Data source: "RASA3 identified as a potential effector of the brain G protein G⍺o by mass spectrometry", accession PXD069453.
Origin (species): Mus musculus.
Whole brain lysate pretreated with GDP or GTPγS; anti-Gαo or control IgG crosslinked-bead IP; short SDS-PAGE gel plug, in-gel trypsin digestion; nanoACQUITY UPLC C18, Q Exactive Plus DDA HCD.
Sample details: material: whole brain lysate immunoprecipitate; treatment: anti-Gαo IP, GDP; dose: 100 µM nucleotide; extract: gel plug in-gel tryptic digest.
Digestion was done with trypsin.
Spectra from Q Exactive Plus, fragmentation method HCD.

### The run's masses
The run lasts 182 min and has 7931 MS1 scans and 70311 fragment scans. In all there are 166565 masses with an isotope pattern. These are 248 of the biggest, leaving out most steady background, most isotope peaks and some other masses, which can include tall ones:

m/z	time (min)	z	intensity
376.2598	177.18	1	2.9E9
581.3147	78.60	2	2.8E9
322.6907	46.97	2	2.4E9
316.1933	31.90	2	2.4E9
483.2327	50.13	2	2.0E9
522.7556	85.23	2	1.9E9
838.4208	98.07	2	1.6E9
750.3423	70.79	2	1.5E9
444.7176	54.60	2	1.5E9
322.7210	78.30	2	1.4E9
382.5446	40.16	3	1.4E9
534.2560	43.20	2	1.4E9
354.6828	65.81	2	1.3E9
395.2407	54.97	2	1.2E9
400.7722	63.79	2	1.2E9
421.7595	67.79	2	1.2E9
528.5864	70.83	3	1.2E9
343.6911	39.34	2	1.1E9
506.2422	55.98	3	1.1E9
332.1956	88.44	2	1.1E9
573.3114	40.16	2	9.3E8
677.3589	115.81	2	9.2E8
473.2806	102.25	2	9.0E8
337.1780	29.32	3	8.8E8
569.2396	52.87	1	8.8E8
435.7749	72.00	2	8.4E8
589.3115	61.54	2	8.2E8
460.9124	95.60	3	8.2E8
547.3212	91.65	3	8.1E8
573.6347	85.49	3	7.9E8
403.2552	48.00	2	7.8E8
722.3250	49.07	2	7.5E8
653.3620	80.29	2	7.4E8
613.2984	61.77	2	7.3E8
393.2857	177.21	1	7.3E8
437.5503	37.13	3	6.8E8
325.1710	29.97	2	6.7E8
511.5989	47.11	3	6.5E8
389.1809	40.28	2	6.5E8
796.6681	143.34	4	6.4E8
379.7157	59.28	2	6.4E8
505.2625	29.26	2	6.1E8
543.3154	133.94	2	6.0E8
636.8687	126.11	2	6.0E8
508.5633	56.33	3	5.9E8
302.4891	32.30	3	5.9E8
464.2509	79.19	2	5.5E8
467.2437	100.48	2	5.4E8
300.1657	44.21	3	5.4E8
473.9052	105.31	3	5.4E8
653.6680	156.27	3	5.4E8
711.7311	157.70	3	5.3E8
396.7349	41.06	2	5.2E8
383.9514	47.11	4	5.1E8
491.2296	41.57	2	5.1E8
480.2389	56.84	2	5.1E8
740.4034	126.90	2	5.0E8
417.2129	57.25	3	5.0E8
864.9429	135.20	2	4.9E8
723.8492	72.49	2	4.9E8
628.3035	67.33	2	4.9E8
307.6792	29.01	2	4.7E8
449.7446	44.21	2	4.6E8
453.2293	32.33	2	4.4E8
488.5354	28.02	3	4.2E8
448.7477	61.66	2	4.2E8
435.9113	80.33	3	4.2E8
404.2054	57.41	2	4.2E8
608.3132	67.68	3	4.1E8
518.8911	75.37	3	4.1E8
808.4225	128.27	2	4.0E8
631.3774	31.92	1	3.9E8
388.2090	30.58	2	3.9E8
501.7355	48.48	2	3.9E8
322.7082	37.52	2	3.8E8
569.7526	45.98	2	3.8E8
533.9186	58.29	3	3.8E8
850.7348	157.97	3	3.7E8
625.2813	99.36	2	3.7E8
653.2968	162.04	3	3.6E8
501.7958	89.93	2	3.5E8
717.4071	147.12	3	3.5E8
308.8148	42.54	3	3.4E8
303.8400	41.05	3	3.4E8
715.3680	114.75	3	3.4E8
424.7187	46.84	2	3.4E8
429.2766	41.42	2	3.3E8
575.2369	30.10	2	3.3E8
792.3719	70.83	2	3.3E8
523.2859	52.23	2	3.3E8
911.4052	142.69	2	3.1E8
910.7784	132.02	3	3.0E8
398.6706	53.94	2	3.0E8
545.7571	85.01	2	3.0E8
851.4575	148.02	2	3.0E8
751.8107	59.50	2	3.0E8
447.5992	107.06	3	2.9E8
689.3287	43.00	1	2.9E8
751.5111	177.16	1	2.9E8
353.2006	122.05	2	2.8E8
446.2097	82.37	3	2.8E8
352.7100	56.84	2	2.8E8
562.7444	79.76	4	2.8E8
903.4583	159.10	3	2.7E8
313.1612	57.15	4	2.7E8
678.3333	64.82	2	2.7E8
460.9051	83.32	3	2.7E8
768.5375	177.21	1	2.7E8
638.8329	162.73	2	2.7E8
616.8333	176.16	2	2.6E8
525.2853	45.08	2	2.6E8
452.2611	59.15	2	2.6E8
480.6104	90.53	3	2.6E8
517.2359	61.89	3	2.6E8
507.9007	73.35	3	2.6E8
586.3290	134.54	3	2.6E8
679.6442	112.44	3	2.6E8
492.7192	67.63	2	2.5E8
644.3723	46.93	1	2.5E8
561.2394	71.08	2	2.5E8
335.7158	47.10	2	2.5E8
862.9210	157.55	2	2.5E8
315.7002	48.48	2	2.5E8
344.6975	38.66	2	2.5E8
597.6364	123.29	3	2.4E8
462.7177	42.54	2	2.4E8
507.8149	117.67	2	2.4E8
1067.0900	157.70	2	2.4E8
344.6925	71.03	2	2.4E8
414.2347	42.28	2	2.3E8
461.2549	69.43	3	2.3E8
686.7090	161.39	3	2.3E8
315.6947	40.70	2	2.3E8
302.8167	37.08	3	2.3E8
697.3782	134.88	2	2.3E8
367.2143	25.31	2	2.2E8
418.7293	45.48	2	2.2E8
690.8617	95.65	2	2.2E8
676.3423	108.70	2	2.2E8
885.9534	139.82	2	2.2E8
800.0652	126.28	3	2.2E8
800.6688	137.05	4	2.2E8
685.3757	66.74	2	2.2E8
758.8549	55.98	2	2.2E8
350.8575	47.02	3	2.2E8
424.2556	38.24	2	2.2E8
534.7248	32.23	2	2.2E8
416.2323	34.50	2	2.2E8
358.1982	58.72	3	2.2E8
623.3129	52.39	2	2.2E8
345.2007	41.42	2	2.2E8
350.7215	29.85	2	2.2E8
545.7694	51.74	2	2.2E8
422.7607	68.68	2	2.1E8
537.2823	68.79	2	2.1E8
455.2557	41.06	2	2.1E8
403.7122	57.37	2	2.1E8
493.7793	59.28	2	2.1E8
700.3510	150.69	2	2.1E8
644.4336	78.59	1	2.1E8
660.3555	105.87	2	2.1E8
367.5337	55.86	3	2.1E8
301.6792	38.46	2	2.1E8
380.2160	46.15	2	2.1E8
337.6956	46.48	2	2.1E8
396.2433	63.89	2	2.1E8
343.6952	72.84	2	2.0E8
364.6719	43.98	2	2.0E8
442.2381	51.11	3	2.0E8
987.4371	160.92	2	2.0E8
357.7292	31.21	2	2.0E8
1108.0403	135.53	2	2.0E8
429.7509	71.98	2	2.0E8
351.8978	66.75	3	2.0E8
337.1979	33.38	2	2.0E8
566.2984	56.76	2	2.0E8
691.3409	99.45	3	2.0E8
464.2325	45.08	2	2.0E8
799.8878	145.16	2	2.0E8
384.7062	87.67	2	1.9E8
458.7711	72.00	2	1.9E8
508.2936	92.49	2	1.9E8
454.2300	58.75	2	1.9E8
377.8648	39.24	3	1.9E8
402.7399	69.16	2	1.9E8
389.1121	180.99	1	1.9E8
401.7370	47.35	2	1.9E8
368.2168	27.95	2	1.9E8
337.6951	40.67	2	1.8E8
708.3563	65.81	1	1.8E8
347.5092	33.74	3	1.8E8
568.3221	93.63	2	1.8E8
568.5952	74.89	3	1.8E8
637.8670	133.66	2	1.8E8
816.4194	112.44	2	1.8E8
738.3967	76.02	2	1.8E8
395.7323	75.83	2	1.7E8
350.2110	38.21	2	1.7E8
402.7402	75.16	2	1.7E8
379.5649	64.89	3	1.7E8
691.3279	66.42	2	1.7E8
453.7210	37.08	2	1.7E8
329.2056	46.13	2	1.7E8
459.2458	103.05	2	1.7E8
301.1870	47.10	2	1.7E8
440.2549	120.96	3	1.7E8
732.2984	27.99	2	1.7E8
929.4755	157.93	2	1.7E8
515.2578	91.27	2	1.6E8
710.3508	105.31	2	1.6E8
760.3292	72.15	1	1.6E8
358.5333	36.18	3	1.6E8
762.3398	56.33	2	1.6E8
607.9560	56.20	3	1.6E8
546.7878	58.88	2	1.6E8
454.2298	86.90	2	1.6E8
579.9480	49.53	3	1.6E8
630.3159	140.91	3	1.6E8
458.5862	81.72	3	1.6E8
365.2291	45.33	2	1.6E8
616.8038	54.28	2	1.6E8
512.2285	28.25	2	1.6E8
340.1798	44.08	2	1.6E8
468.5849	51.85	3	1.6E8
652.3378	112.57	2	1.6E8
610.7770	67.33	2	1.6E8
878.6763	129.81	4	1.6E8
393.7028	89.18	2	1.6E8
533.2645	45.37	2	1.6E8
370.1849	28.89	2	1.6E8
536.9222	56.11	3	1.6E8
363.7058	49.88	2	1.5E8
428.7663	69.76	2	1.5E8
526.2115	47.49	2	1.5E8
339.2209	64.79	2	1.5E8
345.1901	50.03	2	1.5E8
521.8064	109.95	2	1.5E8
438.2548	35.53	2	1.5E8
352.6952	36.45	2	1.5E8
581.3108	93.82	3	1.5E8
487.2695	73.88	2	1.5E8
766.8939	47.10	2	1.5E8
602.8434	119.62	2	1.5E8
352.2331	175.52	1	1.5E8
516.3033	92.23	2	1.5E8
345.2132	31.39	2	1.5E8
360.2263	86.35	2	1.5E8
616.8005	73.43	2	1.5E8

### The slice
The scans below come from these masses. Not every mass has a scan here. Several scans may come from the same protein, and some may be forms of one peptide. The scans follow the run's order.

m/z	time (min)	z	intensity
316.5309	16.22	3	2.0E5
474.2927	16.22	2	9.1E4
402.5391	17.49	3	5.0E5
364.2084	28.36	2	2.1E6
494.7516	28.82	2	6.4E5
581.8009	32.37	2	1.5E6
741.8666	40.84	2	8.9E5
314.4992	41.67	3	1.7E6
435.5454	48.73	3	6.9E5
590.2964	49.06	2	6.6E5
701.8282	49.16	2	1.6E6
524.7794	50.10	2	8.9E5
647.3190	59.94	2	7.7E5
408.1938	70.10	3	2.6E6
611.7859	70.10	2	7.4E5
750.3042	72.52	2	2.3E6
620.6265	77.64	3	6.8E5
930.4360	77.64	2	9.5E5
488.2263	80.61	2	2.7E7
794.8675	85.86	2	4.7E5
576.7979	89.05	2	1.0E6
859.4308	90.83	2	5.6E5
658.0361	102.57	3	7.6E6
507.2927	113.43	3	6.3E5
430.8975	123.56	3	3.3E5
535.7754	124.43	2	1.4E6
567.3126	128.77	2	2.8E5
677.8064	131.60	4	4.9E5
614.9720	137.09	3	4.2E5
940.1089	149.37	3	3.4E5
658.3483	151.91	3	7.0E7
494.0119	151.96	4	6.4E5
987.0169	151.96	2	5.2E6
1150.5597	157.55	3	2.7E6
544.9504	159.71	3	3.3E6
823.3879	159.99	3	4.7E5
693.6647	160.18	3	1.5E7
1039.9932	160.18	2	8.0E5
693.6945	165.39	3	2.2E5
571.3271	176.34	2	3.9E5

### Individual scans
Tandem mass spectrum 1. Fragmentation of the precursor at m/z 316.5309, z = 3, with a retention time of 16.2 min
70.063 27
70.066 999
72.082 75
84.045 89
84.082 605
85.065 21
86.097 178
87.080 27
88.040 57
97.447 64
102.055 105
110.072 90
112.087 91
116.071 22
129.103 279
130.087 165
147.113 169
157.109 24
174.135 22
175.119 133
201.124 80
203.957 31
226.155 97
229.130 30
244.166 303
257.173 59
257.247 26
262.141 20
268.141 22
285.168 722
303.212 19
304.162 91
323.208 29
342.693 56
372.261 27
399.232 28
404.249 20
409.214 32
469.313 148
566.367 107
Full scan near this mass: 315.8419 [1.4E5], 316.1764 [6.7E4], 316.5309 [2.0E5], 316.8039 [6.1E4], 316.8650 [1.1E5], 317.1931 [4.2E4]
Interpreted peaks: y1 (147.113), y2 (244.166), y3 (372.261), y4 (469.313), y5 (566.367), b2 (285.168), y1-H2O (129.103), y1-NH3 (130.087), y2-H2O (226.155), b2-NH3 (268.141), a2 (257.173), int. PPK (323.208), immonium P (70.066), immonium Q-NH3 (84.045), immonium K-NH3 (84.082), immonium R-NH3 (112.087)
Rank 1: RQPPPKPK
Reliability: almost certain, 99%
Source protein: Neuronal tyrosine-phosphorylated phosphoinositide-3-kinase adapter 2 (Nyap2, Q8BM65)

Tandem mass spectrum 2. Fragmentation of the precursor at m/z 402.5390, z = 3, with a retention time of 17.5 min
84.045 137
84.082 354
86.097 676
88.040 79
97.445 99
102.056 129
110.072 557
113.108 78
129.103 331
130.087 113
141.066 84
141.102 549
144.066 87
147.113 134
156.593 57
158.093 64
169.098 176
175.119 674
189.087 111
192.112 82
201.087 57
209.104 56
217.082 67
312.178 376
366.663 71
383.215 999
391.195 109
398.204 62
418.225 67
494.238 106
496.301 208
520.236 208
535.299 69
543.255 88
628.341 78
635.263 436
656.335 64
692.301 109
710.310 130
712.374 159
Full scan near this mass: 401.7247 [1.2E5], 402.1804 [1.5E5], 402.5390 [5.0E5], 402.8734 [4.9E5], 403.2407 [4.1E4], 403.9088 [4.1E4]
Interpreted peaks: y1 (175.119), y2 (312.178), y2(2+) (156.593), y3 (383.215), y3(2+) (192.112), y4 (496.301), y6 (712.374), b2 (201.087), b4 (494.238), b6 (710.310), y1-NH3 (158.093), b6-H2O (692.301), a1 (102.056), int. SE-CO (189.087), int. AH (209.104), int. SE (217.082), immonium E-H2O (84.045), immonium L/I (86.097), immonium H (110.072)
Rank 1: EAHK[Formyl]SEIAHR
Reliability: about even, 55%
Could also be: [Formyl]-EAHKSEIAHR (less likely, 30%)
Source protein: Albumin (Alb, P07724)

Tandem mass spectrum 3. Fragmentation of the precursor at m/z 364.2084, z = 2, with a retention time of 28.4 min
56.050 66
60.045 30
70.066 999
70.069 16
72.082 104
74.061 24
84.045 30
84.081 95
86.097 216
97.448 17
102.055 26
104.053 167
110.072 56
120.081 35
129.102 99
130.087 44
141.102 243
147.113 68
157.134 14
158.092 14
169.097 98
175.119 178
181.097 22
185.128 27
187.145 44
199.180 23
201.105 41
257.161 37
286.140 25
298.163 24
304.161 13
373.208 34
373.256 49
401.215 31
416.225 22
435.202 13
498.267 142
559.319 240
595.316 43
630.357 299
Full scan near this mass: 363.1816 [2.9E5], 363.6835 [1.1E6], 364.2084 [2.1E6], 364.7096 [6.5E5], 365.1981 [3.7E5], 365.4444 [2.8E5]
Interpreted peaks: y1 (175.119), y3 (373.256), y5 (559.319), y6 (630.357), b2 (169.097), y1-NH3 (158.092), y2-NH3 (257.161), a2 (141.102), int. GEV (286.140), immonium P (70.066), immonium V (72.082), immonium E-H2O (84.045), immonium E (102.055)
Rank 1: PAGEVVR
Reliability: highly likely, 90%
Source protein: Membrane protein MLC1 (Mlc1, Q8VHK5)

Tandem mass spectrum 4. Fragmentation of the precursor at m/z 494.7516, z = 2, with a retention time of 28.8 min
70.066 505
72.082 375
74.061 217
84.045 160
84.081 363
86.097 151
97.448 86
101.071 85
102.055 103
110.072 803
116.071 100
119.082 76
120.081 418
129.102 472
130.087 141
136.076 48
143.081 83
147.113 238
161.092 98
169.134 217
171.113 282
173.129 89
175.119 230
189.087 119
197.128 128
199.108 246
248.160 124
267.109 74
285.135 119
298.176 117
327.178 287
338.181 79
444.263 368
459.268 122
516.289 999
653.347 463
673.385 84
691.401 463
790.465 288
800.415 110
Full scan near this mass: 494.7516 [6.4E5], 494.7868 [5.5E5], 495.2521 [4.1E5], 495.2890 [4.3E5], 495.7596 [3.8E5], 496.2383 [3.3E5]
Interpreted peaks: y1 (175.119), y4 (459.268), y5 (516.289), y6 (653.347), y6(2+) (327.178), y7 (800.415), b2 (189.087), a2 (161.092), int. FH (285.135), immonium V (72.082), immonium T (74.061), immonium Q-NH3 (84.045), immonium Q (101.071), immonium H (110.072), immonium F (120.081)
Rank 1: STFHGGQVR
Reliability: almost certain, 99%
Source protein: MAP/microtubule affinity-regulating kinase 4 (Mark4, Q8CIP4)

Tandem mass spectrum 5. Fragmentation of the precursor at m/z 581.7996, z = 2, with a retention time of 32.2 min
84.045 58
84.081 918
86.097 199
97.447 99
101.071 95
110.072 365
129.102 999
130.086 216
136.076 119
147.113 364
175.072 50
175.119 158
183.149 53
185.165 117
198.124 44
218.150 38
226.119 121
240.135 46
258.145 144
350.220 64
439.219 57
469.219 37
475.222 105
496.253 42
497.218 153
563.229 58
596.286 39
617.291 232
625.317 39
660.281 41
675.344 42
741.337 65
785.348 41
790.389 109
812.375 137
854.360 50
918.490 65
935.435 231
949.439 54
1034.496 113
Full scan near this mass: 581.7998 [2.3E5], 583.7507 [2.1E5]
Interpreted peaks: y1 (147.113), y3 (439.219), y5 (675.344), y7 (935.435), y8 (1034.496), b5 (625.317), y1-H2O (129.102), y1-NH3 (130.086), y2-H2O (258.145), int. VMEH (497.218), immonium E-H2O (84.045), immonium K-NH3 (84.081), immonium H (110.072), immonium Y (136.076)
Rank 1: KVMEHVYEK
Reliability: almost certain, 99%
Source protein: WD repeat-containing protein 48 (Wdr48, Q8BH57)

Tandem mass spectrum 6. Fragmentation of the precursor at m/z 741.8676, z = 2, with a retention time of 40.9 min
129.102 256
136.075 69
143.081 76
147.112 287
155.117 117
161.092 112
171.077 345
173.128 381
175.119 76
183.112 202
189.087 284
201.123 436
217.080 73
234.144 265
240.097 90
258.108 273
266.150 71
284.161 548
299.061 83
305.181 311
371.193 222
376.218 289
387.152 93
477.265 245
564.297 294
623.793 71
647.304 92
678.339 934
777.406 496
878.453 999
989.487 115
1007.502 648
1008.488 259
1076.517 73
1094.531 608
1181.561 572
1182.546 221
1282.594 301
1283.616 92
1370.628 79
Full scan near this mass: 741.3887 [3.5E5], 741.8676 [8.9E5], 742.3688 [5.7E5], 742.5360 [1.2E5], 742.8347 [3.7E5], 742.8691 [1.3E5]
Interpreted peaks: y1 (147.112), y2 (234.144), y3 (305.181), y4 (376.218), y5 (477.265), y6 (564.297), y7 (678.339), y8 (777.406), y9 (878.453), y10 (1007.502), y11 (1094.531), y12 (1181.561), b2 (201.123), y1-H2O (129.102), y10-H2O (989.487), y11-H2O (1076.517), b2-H2O (183.112), b3-H2O (284.161), b4-H2O (371.193), a2 (173.128), int. AA (143.081), int. ST-CO (161.092), int. ST-H2O (171.077), int. ST (189.087), int. SE (217.080)
Rank 1: LSTSSETVNSTAASK
Reliability: almost certain, 99%
Source protein: Neuronal tyrosine-phosphorylated phosphoinositide-3-kinase adapter 2 (Nyap2, Q8BM65)

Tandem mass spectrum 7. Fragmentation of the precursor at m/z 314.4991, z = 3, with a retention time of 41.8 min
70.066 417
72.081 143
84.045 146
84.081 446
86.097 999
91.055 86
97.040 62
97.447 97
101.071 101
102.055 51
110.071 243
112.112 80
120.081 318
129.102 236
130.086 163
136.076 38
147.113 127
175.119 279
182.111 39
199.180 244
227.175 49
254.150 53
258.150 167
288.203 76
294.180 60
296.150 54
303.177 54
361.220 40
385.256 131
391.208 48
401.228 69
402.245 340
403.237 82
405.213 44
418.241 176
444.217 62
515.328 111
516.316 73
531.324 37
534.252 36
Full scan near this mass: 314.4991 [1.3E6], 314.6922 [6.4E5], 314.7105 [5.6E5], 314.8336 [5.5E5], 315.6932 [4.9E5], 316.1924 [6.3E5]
Interpreted peaks: y1 (147.113), y2 (294.180), b2 (254.150), b3 (391.208), y1-H2O (129.102), y1-NH3 (130.086), y3-H2O (405.213), y4-NH3 (534.252), a1 (112.112), immonium E-H2O (84.045), immonium K-NH3 (84.081), immonium L/I (86.097), immonium Q (101.071), immonium E (102.055), immonium H (110.071), immonium F (120.081)
Rank 1: [Delta:H(2)C(2)]-LNHQEFK
Reliability: about even, 60%
Source protein: Spectrin alpha chain, non-erythrocytic 1 (Sptan1, P16546), if the peptide is right

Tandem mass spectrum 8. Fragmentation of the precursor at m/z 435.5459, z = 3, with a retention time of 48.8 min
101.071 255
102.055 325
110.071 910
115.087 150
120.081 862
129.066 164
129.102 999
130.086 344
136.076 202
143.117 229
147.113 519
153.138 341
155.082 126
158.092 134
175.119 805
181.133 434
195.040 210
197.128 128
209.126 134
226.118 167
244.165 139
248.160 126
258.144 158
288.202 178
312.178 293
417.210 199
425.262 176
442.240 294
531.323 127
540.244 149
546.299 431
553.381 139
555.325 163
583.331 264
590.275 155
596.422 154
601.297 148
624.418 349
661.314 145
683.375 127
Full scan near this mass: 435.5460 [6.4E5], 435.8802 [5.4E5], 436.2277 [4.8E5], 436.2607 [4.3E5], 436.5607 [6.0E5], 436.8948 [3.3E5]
Interpreted peaks: y1 (175.119), y2 (312.178), y3 (425.262), y5 (583.331), y1-NH3 (158.092), immonium H (110.071), immonium F (120.081)
Rank 1: DDKDFTGTIHR
Reliability: more likely than not, 70%
Source protein: Potassium voltage-gated channel subfamily A member 1 (Kcna1, P16388), if the peptide is right

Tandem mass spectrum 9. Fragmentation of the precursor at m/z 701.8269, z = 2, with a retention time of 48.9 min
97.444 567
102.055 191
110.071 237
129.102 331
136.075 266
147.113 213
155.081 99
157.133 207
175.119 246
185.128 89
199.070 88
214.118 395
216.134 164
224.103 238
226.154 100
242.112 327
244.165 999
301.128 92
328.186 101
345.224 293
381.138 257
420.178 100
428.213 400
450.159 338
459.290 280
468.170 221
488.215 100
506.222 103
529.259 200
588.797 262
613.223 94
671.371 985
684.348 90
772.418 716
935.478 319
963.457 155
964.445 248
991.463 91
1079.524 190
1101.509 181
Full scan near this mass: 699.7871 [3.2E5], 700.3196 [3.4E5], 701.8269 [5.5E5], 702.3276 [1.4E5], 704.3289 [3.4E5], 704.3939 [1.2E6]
Interpreted peaks: y1 (147.113), y2 (244.165), y4 (459.290), y6 (671.371), y7 (772.418), y8 (935.478), y10 (1079.524), y11(2+) (588.797), b4 (381.138), b5 (468.170), y1-H2O (129.102), y2-H2O (226.154), b5-H2O (450.159), b6-H2O (613.223), a2 (199.070), int. PG (155.081), int. SK (216.134), int. PGS-H2O (224.103), int. PGS (242.112), int. PDSK (428.213), int. PGSYT (506.222), immonium Y (136.075)
Rank 1: [Gln->pyro-Glu]-QDPGSYTPDSKPK
Reliability: almost certain, 99%
Source protein: Membrane protein MLC1 (Mlc1, Q8VHK5)

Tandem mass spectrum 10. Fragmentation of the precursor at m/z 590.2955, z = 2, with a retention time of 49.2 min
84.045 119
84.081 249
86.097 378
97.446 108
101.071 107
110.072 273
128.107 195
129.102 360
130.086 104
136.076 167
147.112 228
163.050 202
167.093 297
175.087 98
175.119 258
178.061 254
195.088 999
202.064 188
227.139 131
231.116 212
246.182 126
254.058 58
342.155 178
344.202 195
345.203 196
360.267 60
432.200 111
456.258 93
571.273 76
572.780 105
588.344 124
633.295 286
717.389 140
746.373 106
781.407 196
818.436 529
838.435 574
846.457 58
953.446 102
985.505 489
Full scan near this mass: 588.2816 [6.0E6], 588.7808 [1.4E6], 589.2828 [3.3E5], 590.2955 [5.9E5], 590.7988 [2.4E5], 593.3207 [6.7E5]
Interpreted peaks: y1 (175.119), y4 (571.273), y6 (781.407), y7 (838.435), y8 (985.505), b2 (195.088), b3 (342.155), b7 (746.373), a2 (167.093), immonium L/I (86.097), immonium H (110.072)
Rank 1: GHFGPIHC[Carbamidomethyl]VR
Reliability: almost certain, 99%
Source protein: Serine-threonine kinase receptor-associated protein (Strap, Q9Z1Z2)

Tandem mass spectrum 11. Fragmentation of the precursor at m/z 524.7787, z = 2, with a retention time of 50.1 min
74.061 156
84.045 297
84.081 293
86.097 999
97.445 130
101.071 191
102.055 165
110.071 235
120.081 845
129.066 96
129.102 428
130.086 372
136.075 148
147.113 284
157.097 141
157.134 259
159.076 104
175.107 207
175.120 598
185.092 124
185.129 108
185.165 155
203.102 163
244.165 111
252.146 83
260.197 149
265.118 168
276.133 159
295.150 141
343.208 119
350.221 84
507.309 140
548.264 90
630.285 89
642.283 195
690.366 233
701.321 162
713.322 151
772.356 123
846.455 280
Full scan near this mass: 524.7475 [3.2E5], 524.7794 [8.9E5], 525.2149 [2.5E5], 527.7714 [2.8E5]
Interpreted peaks: y1 (147.113), y2 (260.197), y6 (690.366), y8 (846.455), b2 (203.102), y1-H2O (129.102), y1-NH3 (130.086), b2-H2O (185.092), a1 (74.061), a2 (175.107), immonium E-H2O (84.045), immonium K-NH3 (84.081), immonium L/I (86.097), immonium E (102.055)
Rank 1: TTGVTEEALK
Reliability: more likely than not, 80%
Source protein: Spectrin alpha chain, non-erythrocytic 1 (Sptan1, P16546), if the peptide is right

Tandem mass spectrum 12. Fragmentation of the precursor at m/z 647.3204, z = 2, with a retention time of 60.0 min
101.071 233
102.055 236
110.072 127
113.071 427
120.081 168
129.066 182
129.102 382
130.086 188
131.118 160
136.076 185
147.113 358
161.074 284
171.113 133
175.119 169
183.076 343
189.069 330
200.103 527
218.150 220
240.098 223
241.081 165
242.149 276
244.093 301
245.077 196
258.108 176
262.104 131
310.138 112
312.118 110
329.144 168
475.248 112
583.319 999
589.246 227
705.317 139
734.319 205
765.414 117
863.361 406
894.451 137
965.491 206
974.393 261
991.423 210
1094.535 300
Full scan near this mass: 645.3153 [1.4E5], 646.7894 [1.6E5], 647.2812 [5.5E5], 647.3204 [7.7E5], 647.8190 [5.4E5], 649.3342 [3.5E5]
Interpreted peaks: y1 (147.113), y6 (765.414), y7 (894.451), y8 (965.491), y9 (1094.535), b2 (200.103), b3 (329.144), y1-H2O (129.102), y1-NH3 (130.086), b2-NH3 (183.076), b3-NH3 (312.118), immonium Q (101.071), immonium E (102.055), immonium Y (136.076)
Rank 1: AQEAEENYVIK
Reliability: almost certain, 99%
Source protein: Ecotropic viral integration site 5 like (Evi5l, H3BKQ3)

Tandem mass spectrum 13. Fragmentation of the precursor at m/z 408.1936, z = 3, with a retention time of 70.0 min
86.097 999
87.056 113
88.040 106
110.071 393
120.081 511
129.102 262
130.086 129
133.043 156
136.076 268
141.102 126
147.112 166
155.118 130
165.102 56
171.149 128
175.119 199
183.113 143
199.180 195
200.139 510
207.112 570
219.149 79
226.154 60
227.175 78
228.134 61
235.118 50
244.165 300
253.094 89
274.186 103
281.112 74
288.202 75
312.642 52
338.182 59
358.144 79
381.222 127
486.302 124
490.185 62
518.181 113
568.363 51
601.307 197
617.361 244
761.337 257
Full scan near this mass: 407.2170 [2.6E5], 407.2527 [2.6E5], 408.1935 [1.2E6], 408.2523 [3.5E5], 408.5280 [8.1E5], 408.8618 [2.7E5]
Interpreted peaks: y1 (147.112), y2 (244.165), y3 (381.222), y5 (601.307), y6 (761.337), b2 (228.134), y1-H2O (129.102), y1-NH3 (130.086), y2-H2O (226.154), a1 (87.056), a2 (200.139), int. HP (235.118), int. C[Carbamidomethyl]GYH (518.181), immonium L/I (86.097), immonium H (110.071), immonium F (120.081), immonium C(cam) (133.043), immonium Y (136.076)
Rank 1: NISFC[Carbamidomethyl]GYHPK
Reliability: almost certain, 99%
Source protein: C-Jun-amino-terminal kinase-interacting protein 1 (Mapk8ip1, Q9WVI9)

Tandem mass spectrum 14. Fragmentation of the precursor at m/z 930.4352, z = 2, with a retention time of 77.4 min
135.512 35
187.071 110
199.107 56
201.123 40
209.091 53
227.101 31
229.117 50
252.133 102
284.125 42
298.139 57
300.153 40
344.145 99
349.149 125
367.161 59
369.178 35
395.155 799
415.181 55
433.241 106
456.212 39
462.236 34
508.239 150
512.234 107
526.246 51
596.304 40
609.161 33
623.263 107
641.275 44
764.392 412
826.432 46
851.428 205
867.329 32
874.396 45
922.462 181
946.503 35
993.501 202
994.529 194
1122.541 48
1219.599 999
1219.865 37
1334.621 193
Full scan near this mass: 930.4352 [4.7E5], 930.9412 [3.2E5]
Interpreted peaks: y4 (433.241), y5 (596.304), y7 (764.392), y8 (851.428), y9 (922.462), y10 (993.501), y11 (1122.541), y12 (1219.599), y13 (1334.621), b2 (227.101), b3 (298.139), b5 (526.246), b6 (641.275), y2-NH3 (201.123), b2-H2O (209.091), b4-H2O (395.155), b5-H2O (508.239), b6-H2O (623.263), a2 (199.107), int. AD (187.071), int. DL (229.117), int. PAD (284.125), int. ADL (300.153), int. DLD (344.145), int. PEAA (369.178), int. ADLD (415.181), int. PEAAS (456.212), int. PADLD (512.234)
Rank 1: EPADLDPEAASPAYSQAK
Reliability: almost certain, 99%
Source protein: Isoform 6 of Unconventional myosin-XVIIIa (Myo18a, Q9JMH9-6)

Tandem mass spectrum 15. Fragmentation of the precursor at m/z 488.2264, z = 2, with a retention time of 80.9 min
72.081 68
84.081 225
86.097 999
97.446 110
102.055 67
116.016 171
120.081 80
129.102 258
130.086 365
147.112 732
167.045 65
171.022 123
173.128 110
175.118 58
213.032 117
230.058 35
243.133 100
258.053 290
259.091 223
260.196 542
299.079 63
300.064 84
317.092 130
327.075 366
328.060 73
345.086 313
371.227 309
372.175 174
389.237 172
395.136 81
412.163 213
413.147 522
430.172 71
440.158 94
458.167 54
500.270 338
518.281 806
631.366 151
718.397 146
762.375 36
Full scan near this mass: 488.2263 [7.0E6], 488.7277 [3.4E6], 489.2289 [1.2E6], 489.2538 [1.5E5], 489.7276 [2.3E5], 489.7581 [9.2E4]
Interpreted peaks: y1 (147.112), y2 (260.196), y3 (389.237), y4 (518.281), y5 (631.366), y6 (718.397), b2 (258.053), b3 (345.086), b4 (458.167), y1-H2O (129.102), y1-NH3 (130.086), y3-H2O (371.227), y4-H2O (500.270), b3-H2O (327.075), b3-NH3 (328.060), b4-H2O (440.158), a1 (116.016), a2 (230.058), a3 (317.092), a4 (430.172), int. LE (243.133), int. EE (259.091), int. LEE (372.175), immonium K-NH3 (84.081), immonium L/I (86.097), immonium E (102.055)
Rank 1: C[Pyro-carbamidomethyl]NSLEEIK
Reliability: more likely than not, 75%
Source protein: Spectrin alpha chain, non-erythrocytic 1 (Sptan1, P16546), if the peptide is right

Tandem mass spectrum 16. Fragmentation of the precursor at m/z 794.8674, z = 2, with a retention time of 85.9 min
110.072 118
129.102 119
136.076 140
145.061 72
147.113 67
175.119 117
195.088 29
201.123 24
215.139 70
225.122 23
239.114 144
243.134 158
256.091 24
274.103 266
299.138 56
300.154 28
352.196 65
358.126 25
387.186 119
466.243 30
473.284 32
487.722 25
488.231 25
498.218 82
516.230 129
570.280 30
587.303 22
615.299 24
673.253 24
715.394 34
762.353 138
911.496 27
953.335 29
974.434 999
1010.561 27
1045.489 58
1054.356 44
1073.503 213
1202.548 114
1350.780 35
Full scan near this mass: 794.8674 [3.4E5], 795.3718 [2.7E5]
Interpreted peaks: y1 (175.119), y4 (473.284), y6 (762.353), y8 (974.434), y8(2+) (487.722), y9 (1073.503), y10 (1202.548), b2 (145.061), b3 (274.103), b4 (387.186), b5 (516.230), b6 (615.299), b3-H2O (256.091), b5-H2O (498.218), a5 (488.231), a6 (587.303), int. EL-CO (215.139), int. EL-H2O (225.122), int. EL (243.134), int. GEL (300.154)
Rank 1: SGELEVPDC[Carbamidomethyl]EGLQR
Reliability: almost certain, 99%
Source protein: Protein spinster homolog 1 (Spns1, Q8R0G7)

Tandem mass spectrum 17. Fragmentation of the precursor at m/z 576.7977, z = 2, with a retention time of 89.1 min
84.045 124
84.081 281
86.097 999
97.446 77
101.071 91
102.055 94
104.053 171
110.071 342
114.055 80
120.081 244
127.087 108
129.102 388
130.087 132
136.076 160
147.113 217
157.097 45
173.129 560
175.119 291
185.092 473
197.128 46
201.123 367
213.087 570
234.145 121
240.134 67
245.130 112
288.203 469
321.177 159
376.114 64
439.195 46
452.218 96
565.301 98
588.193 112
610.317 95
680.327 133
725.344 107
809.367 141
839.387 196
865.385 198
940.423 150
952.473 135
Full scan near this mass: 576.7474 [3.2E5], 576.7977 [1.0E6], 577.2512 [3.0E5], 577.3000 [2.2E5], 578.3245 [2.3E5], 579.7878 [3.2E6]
Interpreted peaks: y1 (147.113), y5 (610.317), y6 (725.344), y7 (839.387), y8 (952.473), b2 (201.123), y1-H2O (129.102), y1-NH3 (130.087), a2 (173.129), immonium K-NH3 (84.081), immonium L/I (86.097), immonium F (120.081)
Rank 1: SLLNDTTNFK
Reliability: almost certain, 99%
Source protein: DCN1-like protein 4 (Dcun1d4, Q8CCA0)

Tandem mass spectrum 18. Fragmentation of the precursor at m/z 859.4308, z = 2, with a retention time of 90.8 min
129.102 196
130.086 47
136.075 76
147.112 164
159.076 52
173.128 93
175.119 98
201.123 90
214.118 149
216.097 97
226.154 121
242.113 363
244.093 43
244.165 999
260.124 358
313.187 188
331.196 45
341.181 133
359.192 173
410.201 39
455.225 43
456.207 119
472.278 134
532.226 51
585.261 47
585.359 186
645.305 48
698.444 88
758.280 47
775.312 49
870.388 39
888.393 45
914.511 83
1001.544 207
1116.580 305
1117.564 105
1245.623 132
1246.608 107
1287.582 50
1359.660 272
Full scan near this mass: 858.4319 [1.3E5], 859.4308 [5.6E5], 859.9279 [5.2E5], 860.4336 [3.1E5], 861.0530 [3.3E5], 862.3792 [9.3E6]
Interpreted peaks: y1 (147.112), y2 (244.165), y4 (472.278), y5 (585.359), y6 (698.444), y8 (914.511), y9 (1001.544), y10 (1116.580), y11 (1245.623), b2 (159.076), b3 (260.124), b4 (359.192), b13 (1359.660), y1-H2O (129.102), y1-NH3 (130.086), y2-H2O (226.154), b3-H2O (242.113), b4-H2O (341.181), b5-H2O (455.225), b5-NH3 (456.207), a4 (331.196), int. TV-CO (173.128), int. TV (201.123), int. VN (214.118), int. NE-CO (216.097), int. NE (244.093)
Rank 1: TGTVNEDSSEIILDPK
Reliability: almost certain, 99%
Source protein: Potassium/sodium hyperpolarization-activated cyclic nucleotide-gated channel 1 (Hcn1, O88704)

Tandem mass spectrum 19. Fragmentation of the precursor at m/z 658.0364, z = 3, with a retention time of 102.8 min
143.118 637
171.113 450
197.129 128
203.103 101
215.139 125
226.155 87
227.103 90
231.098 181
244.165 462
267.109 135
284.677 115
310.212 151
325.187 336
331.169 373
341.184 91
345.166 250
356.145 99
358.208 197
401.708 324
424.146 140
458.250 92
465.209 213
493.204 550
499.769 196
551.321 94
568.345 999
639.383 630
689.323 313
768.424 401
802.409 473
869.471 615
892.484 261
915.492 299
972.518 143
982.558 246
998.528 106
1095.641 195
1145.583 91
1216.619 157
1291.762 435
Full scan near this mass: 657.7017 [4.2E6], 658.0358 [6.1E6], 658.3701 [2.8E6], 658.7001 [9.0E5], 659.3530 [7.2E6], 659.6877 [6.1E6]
Interpreted peaks: y2 (244.165), b7 (802.409), b7(2+) (401.708), b8 (915.492), b8(2+) (458.250), b9 (972.518), y2-H2O (226.155), y16-H2O(2+) (869.471)
Rank 1: SKMQDIVLGTGFLSIHPK picked at isotope +1
Reliability: less likely, 30%
Source protein: Erbin (Erbin, Q80TH2), if the peptide is right

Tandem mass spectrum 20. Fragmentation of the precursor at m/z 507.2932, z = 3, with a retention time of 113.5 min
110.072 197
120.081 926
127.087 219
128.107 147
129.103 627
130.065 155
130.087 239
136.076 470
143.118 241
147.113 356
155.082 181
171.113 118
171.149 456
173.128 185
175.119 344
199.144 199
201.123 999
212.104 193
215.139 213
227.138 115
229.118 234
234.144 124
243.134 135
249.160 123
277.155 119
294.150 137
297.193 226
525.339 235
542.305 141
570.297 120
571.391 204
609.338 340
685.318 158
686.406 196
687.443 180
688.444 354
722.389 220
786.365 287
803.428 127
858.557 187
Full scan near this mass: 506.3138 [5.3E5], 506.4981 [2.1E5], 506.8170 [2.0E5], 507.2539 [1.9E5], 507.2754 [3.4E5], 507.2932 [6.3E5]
Interpreted peaks: y1 (147.113), y5 (525.339), y7 (803.428), b2 (199.144), y1-H2O (129.103), y1-NH3 (130.087), a2 (171.149), immonium F (120.081), immonium Y (136.076)
Rank 1: VVEIFKDYPPAIK picked at isotope +1
Reliability: more likely than not, 75%
Source protein: Membrane protein MLC1 (Mlc1, Q8VHK5), if the peptide is right

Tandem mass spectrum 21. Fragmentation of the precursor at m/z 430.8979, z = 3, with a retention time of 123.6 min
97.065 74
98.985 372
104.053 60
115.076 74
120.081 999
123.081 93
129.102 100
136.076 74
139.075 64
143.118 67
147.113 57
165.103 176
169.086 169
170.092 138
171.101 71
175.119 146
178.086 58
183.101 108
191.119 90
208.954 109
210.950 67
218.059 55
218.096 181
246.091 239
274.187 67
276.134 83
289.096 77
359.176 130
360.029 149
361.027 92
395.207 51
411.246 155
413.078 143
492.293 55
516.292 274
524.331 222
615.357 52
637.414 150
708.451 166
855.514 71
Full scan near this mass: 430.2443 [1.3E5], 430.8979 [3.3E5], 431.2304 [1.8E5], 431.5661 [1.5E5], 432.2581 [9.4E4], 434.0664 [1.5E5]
Interpreted peaks: y1 (175.119), y2 (274.187), y3 (411.246), y4 (524.331), y5 (637.414), y6 (708.451), y7 (855.514), y9(2+) (492.293), int. GAF (276.134), int. C[Carbamidomethyl]GA (289.096), immonium F (120.081)
Rank 1: FC[Carbamidomethyl]GAFAILHVR
Reliability: almost certain, 99%
Source protein: Glucose 1,6-bisphosphate synthase (Pgm2l1, Q8CAA7)

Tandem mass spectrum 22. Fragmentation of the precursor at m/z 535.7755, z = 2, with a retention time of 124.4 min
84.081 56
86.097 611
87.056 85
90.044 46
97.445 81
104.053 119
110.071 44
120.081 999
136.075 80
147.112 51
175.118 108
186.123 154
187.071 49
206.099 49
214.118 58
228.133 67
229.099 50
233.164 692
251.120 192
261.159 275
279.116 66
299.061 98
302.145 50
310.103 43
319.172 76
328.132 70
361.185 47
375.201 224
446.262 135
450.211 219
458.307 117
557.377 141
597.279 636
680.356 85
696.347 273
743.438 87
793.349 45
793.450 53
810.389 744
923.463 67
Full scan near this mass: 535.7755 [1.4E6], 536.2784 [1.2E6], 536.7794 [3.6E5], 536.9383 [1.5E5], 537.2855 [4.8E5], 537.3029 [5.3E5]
Interpreted peaks: y1 (175.118), y3 (319.172), y4 (450.211), y5 (597.279), y6 (696.347), y7 (810.389), b2 (261.159), b3 (375.201), y3-NH3 (302.145), a2 (233.164), int. NV-CO (186.123), int. NV (214.118), int. LN (228.133), int. FM-CO (251.120), int. FM (279.116), int. NVF (361.185), immonium L/I (86.097), immonium N (87.056), immonium M (104.053), immonium F (120.081)
Rank 1: FLNVFMSGR
Reliability: almost certain, 99%
Source protein: C-Jun-amino-terminal kinase-interacting protein 1 (Mapk8ip1, Q9WVI9)

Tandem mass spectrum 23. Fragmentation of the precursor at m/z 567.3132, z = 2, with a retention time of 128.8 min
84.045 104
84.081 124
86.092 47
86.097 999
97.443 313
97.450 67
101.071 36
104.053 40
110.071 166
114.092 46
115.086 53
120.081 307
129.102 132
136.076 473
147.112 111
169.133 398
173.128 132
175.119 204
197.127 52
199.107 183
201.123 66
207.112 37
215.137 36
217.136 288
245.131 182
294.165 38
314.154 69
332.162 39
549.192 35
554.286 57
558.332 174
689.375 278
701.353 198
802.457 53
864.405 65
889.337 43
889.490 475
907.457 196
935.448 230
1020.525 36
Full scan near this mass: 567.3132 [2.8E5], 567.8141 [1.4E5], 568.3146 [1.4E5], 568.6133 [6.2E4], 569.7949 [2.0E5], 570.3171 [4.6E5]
Interpreted peaks: y1 (175.119), y5 (558.332), y6 (689.375), y7 (802.457), y8 (889.490), y9 (1020.525), b2 (245.131), b3 (332.162), b3-H2O (314.154), a2 (217.136), int. SI-CO (173.128), int. SI (201.123), immonium L/I (86.097), immonium M (104.053)
Rank 1: LMSIMGNVLR
Reliability: almost certain, 99%
Source protein: Glucose-fructose oxidoreductase domain-containing protein 1 (Gfod1, Q3UHD2)

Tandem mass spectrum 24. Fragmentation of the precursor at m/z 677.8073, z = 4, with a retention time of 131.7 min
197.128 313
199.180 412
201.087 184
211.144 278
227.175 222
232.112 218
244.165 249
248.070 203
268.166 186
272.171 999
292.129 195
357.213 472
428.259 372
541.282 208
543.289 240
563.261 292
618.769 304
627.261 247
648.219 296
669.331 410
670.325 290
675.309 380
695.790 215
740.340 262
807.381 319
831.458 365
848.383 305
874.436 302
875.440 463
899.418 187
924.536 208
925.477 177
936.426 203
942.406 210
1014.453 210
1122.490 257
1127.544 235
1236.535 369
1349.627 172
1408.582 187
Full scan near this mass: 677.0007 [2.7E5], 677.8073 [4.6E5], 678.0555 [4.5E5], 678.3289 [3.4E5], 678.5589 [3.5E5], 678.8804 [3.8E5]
Interpreted peaks: y4 (541.282), y5 (670.325), y6 (807.381), y7 (936.426), y9 (1122.490), y10 (1236.535), y10(2+) (618.769), y11 (1349.627), y11(2+) (675.309), y14(2+) (848.383), int. SFG (292.129)
Rank 1: SSSAESFGLFSC[Carbamidomethyl]VINGEEHEQTHR
Reliability: highly likely, 90%
Source protein: C-Jun-amino-terminal kinase-interacting protein 1 (Mapk8ip1, Q9WVI9)

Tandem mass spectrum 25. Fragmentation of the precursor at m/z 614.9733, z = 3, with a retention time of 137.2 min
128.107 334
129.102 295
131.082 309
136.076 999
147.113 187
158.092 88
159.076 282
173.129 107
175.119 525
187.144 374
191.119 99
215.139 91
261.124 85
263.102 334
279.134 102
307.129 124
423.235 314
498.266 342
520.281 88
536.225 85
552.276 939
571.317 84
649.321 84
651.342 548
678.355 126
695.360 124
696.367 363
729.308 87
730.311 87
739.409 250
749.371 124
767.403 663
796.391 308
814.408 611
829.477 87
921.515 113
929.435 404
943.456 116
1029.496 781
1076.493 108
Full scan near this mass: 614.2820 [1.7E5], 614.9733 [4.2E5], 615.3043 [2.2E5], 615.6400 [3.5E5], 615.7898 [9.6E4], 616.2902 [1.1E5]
Interpreted peaks: y1 (175.119), y3 (423.235), y4 (552.276), y5 (651.342), y6 (814.408), y7 (929.435), y8 (1076.493), b4 (498.266), b6 (696.367), b7 (767.403), b9 (1029.496), y1-NH3 (158.092), y6-H2O (796.391), b6-H2O (678.355), a7 (739.409), int. FD (263.102), immonium Y (136.076)
Rank 1: [Acetyl]-GRELPTAFDYVEFTR
Reliability: more likely than not, 80%
Source protein: Spectrin alpha chain, non-erythrocytic 1 (Sptan1, P16546), if the peptide is right

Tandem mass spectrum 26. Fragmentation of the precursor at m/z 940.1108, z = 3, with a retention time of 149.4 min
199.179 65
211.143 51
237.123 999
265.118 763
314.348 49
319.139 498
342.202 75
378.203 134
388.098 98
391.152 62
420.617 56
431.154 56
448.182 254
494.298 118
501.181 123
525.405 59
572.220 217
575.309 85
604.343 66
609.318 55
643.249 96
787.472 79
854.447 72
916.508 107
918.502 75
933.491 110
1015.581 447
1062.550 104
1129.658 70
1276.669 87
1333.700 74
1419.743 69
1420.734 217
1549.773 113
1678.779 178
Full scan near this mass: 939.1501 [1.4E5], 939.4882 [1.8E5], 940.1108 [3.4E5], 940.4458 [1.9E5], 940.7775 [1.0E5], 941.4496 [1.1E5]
Interpreted peaks: y5 (604.343), y8 (933.491), y9 (1062.550), y11 (1276.669), y12 (1333.700), y13 (1420.734), y14 (1549.773), b2 (265.118), b3 (378.203), a2 (237.123), int. LLD (342.202)
Rank 1: TYLLDGSC[Carbamidomethyl]MVEESGTLESQ[Deamidated]LEATKR
Reliability: highly likely, 85%
Source protein: Spectrin alpha chain, non-erythrocytic 1 (Sptan1, P16546)

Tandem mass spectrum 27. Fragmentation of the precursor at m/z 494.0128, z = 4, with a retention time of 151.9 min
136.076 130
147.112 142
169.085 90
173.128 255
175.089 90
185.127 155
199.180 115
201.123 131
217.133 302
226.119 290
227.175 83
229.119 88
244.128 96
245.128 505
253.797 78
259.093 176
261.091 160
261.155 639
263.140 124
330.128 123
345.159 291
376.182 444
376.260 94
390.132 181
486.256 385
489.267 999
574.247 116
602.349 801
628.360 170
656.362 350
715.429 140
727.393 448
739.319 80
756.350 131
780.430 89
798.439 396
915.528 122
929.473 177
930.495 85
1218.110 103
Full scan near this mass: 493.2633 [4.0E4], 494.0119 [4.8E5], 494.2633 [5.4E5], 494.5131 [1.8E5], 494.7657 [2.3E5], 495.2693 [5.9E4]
Interpreted peaks: y1 (147.112), y2 (261.155), y3 (376.182), y4 (489.267), y5 (602.349), y6 (715.429), y8 (915.528), b4 (486.256), b6 (656.362), b7 (727.393), b8 (798.439), b9 (929.473), y2-NH3 (244.128), b8-H2O (780.430), a6 (628.360), int. AL (185.127), int. LI-CO (199.180), int. DL-CO (201.123), int. LI (227.175), int. DL (229.119), int. EE (259.093), int. ME (261.091), int. EEA (330.128), int. MEE (390.132)
Rank 1: KIEDLGAAMEEALILDNK
Reliability: almost certain, 99%
Source protein: Spectrin alpha chain, non-erythrocytic 1 (Sptan1, P16546)

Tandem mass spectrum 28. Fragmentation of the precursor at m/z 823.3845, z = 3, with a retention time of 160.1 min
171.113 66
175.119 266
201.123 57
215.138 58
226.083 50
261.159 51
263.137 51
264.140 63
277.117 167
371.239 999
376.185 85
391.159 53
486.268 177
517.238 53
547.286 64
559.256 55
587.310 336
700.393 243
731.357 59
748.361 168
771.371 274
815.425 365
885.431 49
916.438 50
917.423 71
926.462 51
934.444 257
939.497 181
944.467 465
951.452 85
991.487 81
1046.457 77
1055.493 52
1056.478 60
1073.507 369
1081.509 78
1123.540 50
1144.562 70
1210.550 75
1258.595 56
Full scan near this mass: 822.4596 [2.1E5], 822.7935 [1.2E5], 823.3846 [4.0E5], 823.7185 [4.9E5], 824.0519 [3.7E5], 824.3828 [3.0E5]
Interpreted peaks: y1 (175.119), y3 (371.239), y4 (486.268), y5 (587.310), y6 (700.393), y7 (815.425), y8 (944.467), y9 (1073.507), y11 (1258.595), b1 (171.113), b5 (547.286), b7 (748.361), b8 (934.444), b9 (1081.509), b10 (1210.550), y8-H2O (926.462), y9-H2O (1055.493), y9-NH3 (1056.478), b8-H2O (916.438), b8-NH3 (917.423), int. LT (215.138), int. FE (277.117), int. FEN (391.159)
Rank 1: [Acetyl]-KASAFNSWFENAEEDLTDPVR
Reliability: highly likely, 90%
Source protein: Spectrin alpha chain, non-erythrocytic 1 (Sptan1, P16546)

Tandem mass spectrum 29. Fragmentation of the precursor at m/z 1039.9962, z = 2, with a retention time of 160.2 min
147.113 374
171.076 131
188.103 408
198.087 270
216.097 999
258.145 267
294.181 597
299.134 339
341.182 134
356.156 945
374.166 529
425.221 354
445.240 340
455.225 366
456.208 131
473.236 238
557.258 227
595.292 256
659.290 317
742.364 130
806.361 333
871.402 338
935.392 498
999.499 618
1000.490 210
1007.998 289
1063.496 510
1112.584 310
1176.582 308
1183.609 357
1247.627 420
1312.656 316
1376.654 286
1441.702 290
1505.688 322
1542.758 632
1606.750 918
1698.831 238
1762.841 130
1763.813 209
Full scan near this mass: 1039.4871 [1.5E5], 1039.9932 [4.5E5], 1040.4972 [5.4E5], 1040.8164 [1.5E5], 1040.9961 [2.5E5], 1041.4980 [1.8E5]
Interpreted peaks: y1 (147.113), y2 (294.181), y3 (425.221), y5 (659.290), y6 (806.361), y7 (935.392), y8 (1063.496), y9 (1176.582), y10 (1247.627), y11 (1376.654), y12 (1505.688), y13 (1606.750), y15 (1762.841), b2 (216.097), b4 (374.166), b5 (473.236), y5-CH4SO (595.292), y6-CH4SO (742.364), y7-CH4SO (871.402), y8-CH4SO (999.499), y9-CH4SO (1112.584), y11-CH4SO (1312.656), y12-CH4SO (1441.702), y13-CH4SO (1542.758), y15-CH4SO (1698.831), b2-H2O (198.087), b3-H2O (299.134), b4-H2O (356.156), b5-H2O (455.225), b5-NH3 (456.208), b6-NH3 (557.258), a2 (188.103), a5 (445.240), parent-CH4SO(2+) (1007.998), int. KE (258.145)
Rank 1: NTTGVTEEALKEFSM[Oxidation]MFK
Reliability: highly likely, 95%
Source protein: Spectrin alpha chain, non-erythrocytic 1 (Sptan1, P16546)

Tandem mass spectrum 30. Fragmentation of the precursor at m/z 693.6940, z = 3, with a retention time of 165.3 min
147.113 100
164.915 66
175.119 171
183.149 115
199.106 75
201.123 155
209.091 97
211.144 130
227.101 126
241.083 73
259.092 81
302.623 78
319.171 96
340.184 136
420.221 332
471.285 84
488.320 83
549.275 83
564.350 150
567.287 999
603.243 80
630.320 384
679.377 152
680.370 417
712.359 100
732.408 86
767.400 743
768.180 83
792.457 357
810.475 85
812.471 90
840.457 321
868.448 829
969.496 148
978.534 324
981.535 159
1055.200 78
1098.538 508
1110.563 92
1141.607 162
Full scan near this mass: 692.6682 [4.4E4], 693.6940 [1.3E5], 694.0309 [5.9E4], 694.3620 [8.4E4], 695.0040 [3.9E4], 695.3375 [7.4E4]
Interpreted peaks: y1 (175.119), y3 (319.171), y4 (420.221), y5 (567.287), y6 (680.370), y7 (767.400), y8 (868.448), y9 (981.535), y10 (1110.563), b6 (630.320), b8 (840.457), b9 (969.496), b10 (1098.538), y5-H2O (549.275), int. PL-CO (183.149), int. TP (199.106), int. SL (201.123), int. PL (211.144), int. EE-H2O (241.083), int. EE (259.092), int. PLE (340.184)
Rank 1: SRTPTSPLEELTSLFTSGR
Reliability: almost certain, 99%
Source protein: Neuronal tyrosine-phosphorylated phosphoinositide-3-kinase adapter 2 (Nyap2, Q8BM65)

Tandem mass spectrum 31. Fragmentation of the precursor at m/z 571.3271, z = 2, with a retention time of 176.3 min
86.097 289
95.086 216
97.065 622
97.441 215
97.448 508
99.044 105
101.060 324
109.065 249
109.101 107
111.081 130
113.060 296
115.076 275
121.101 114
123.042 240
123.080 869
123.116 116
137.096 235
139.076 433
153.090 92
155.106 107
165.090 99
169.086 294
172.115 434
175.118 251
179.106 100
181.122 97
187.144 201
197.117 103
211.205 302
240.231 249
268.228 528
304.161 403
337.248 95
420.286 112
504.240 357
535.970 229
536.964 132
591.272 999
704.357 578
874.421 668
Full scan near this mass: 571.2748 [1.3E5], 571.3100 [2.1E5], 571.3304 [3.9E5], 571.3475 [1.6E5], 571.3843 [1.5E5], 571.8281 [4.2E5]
Interpreted peaks: nothing assigned
Rank 1: unknown

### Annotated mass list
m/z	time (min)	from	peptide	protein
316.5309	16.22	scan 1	RQPPPKPK	Nyap2
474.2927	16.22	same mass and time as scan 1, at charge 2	RQPPPKPK	Nyap2
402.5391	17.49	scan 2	EAHK[Formyl]SEIAHR (site uncertain)	Alb
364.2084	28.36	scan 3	PAGEVVR	Mlc1
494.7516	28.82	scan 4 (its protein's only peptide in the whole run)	STFHGGQVR	Mark4 (rests on one peptide)
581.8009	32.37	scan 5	KVMEHVYEK	Wdr48
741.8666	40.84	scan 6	LSTSSETVNSTAASK	Nyap2
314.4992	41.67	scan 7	[Delta:H(2)C(2)]-LNHQEFK (uncertain)	Sptan1, if the peptide is right
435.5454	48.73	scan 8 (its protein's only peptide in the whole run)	DDKDFTGTIHR (uncertain)	Kcna1, if the peptide is right (rests on one peptide)
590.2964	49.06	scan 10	GHFGPIHC[Carbamidomethyl]VR	Strap
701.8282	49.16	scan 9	[Gln->pyro-Glu]-QDPGSYTPDSKPK	Mlc1
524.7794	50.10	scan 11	TTGVTEEALK (uncertain)	Sptan1, if the peptide is right
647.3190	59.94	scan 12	AQEAEENYVIK	Evi5l
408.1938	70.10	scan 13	NISFC[Carbamidomethyl]GYHPK	Mapk8ip1
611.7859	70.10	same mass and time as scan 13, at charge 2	NISFC[Carbamidomethyl]GYHPK	Mapk8ip1
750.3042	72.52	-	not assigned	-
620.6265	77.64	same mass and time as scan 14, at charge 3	EPADLDPEAASPAYSQAK	Myo18a
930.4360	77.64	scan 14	EPADLDPEAASPAYSQAK	Myo18a
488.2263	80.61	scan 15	C[Pyro-carbamidomethyl]NSLEEIK (uncertain)	Sptan1, if the peptide is right
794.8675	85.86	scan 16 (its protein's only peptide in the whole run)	SGELEVPDC[Carbamidomethyl]EGLQR	Spns1 (rests on one peptide)
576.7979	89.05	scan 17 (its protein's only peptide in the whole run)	SLLNDTTNFK	Dcun1d4 (rests on one peptide)
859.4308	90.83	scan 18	TGTVNEDSSEIILDPK	Hcn1
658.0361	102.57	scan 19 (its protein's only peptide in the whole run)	SKMQDIVLGTGFLSIHPK picked at isotope +1 (only a guess)	Erbin, if the peptide is right (rests on one peptide)
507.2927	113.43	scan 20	VVEIFKDYPPAIK picked at isotope +1 (uncertain)	Mlc1, if the peptide is right
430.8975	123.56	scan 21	FC[Carbamidomethyl]GAFAILHVR	Pgm2l1
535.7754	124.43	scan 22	FLNVFMSGR	Mapk8ip1
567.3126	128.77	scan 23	LMSIMGNVLR	Gfod1
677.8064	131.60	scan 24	SSSAESFGLFSC[Carbamidomethyl]VINGEEHEQTHR	Mapk8ip1
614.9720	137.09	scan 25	[Acetyl]-GRELPTAFDYVEFTR (uncertain)	Sptan1, if the peptide is right
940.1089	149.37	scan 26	TYLLDGSC[Carbamidomethyl]MVEESGTLESQ[Deamidated]LEATKR	Sptan1
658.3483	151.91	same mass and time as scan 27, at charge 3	KIEDLGAAMEEALILDNK	Sptan1
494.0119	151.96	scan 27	KIEDLGAAMEEALILDNK	Sptan1
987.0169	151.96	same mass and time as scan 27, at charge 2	KIEDLGAAMEEALILDNK	Sptan1
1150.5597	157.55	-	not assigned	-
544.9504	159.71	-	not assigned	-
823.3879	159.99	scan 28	[Acetyl]-KASAFNSWFENAEEDLTDPVR	Sptan1
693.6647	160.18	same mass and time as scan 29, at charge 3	NTTGVTEEALKEFSM[Oxidation]MFK	Sptan1
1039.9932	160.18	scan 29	NTTGVTEEALKEFSM[Oxidation]MFK	Sptan1
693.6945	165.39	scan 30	SRTPTSPLEELTSLFTSGR	Nyap2
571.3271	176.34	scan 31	not assigned	-

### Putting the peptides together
- Scans 1, 6 and 30: 3 peptides of Neuronal tyrosine-phosphorylated phosphoinositide-3-kinase adapter 2 (Nyap2, Q8BM65). These scans cover residues 137-144, 151-165 and 533-551 of its 682 residues.
- Scans 3 and 9: 2 peptides of Membrane protein MLC1 (Mlc1, Q8VHK5). These scans cover residues 29-41 and 355-361 of its 382 residues. Scan 20 may belong here too.
- Scans 13, 22 and 24: 3 peptides of C-Jun-amino-terminal kinase-interacting protein 1 (Mapk8ip1, Q9WVI9). These scans cover residues 456-464, 467-490 and 639-648 of its 707 residues.
- Scans 26, 27, 28 and 29: 4 peptides of Spectrin alpha chain, non-erythrocytic 1 (Sptan1, P16546). These scans cover residues 2099-2119, 2226-2250, 2264-2281 and 2316-2333 of its 2472 residues. Scans 7, 11, 15 and 25 may belong here too.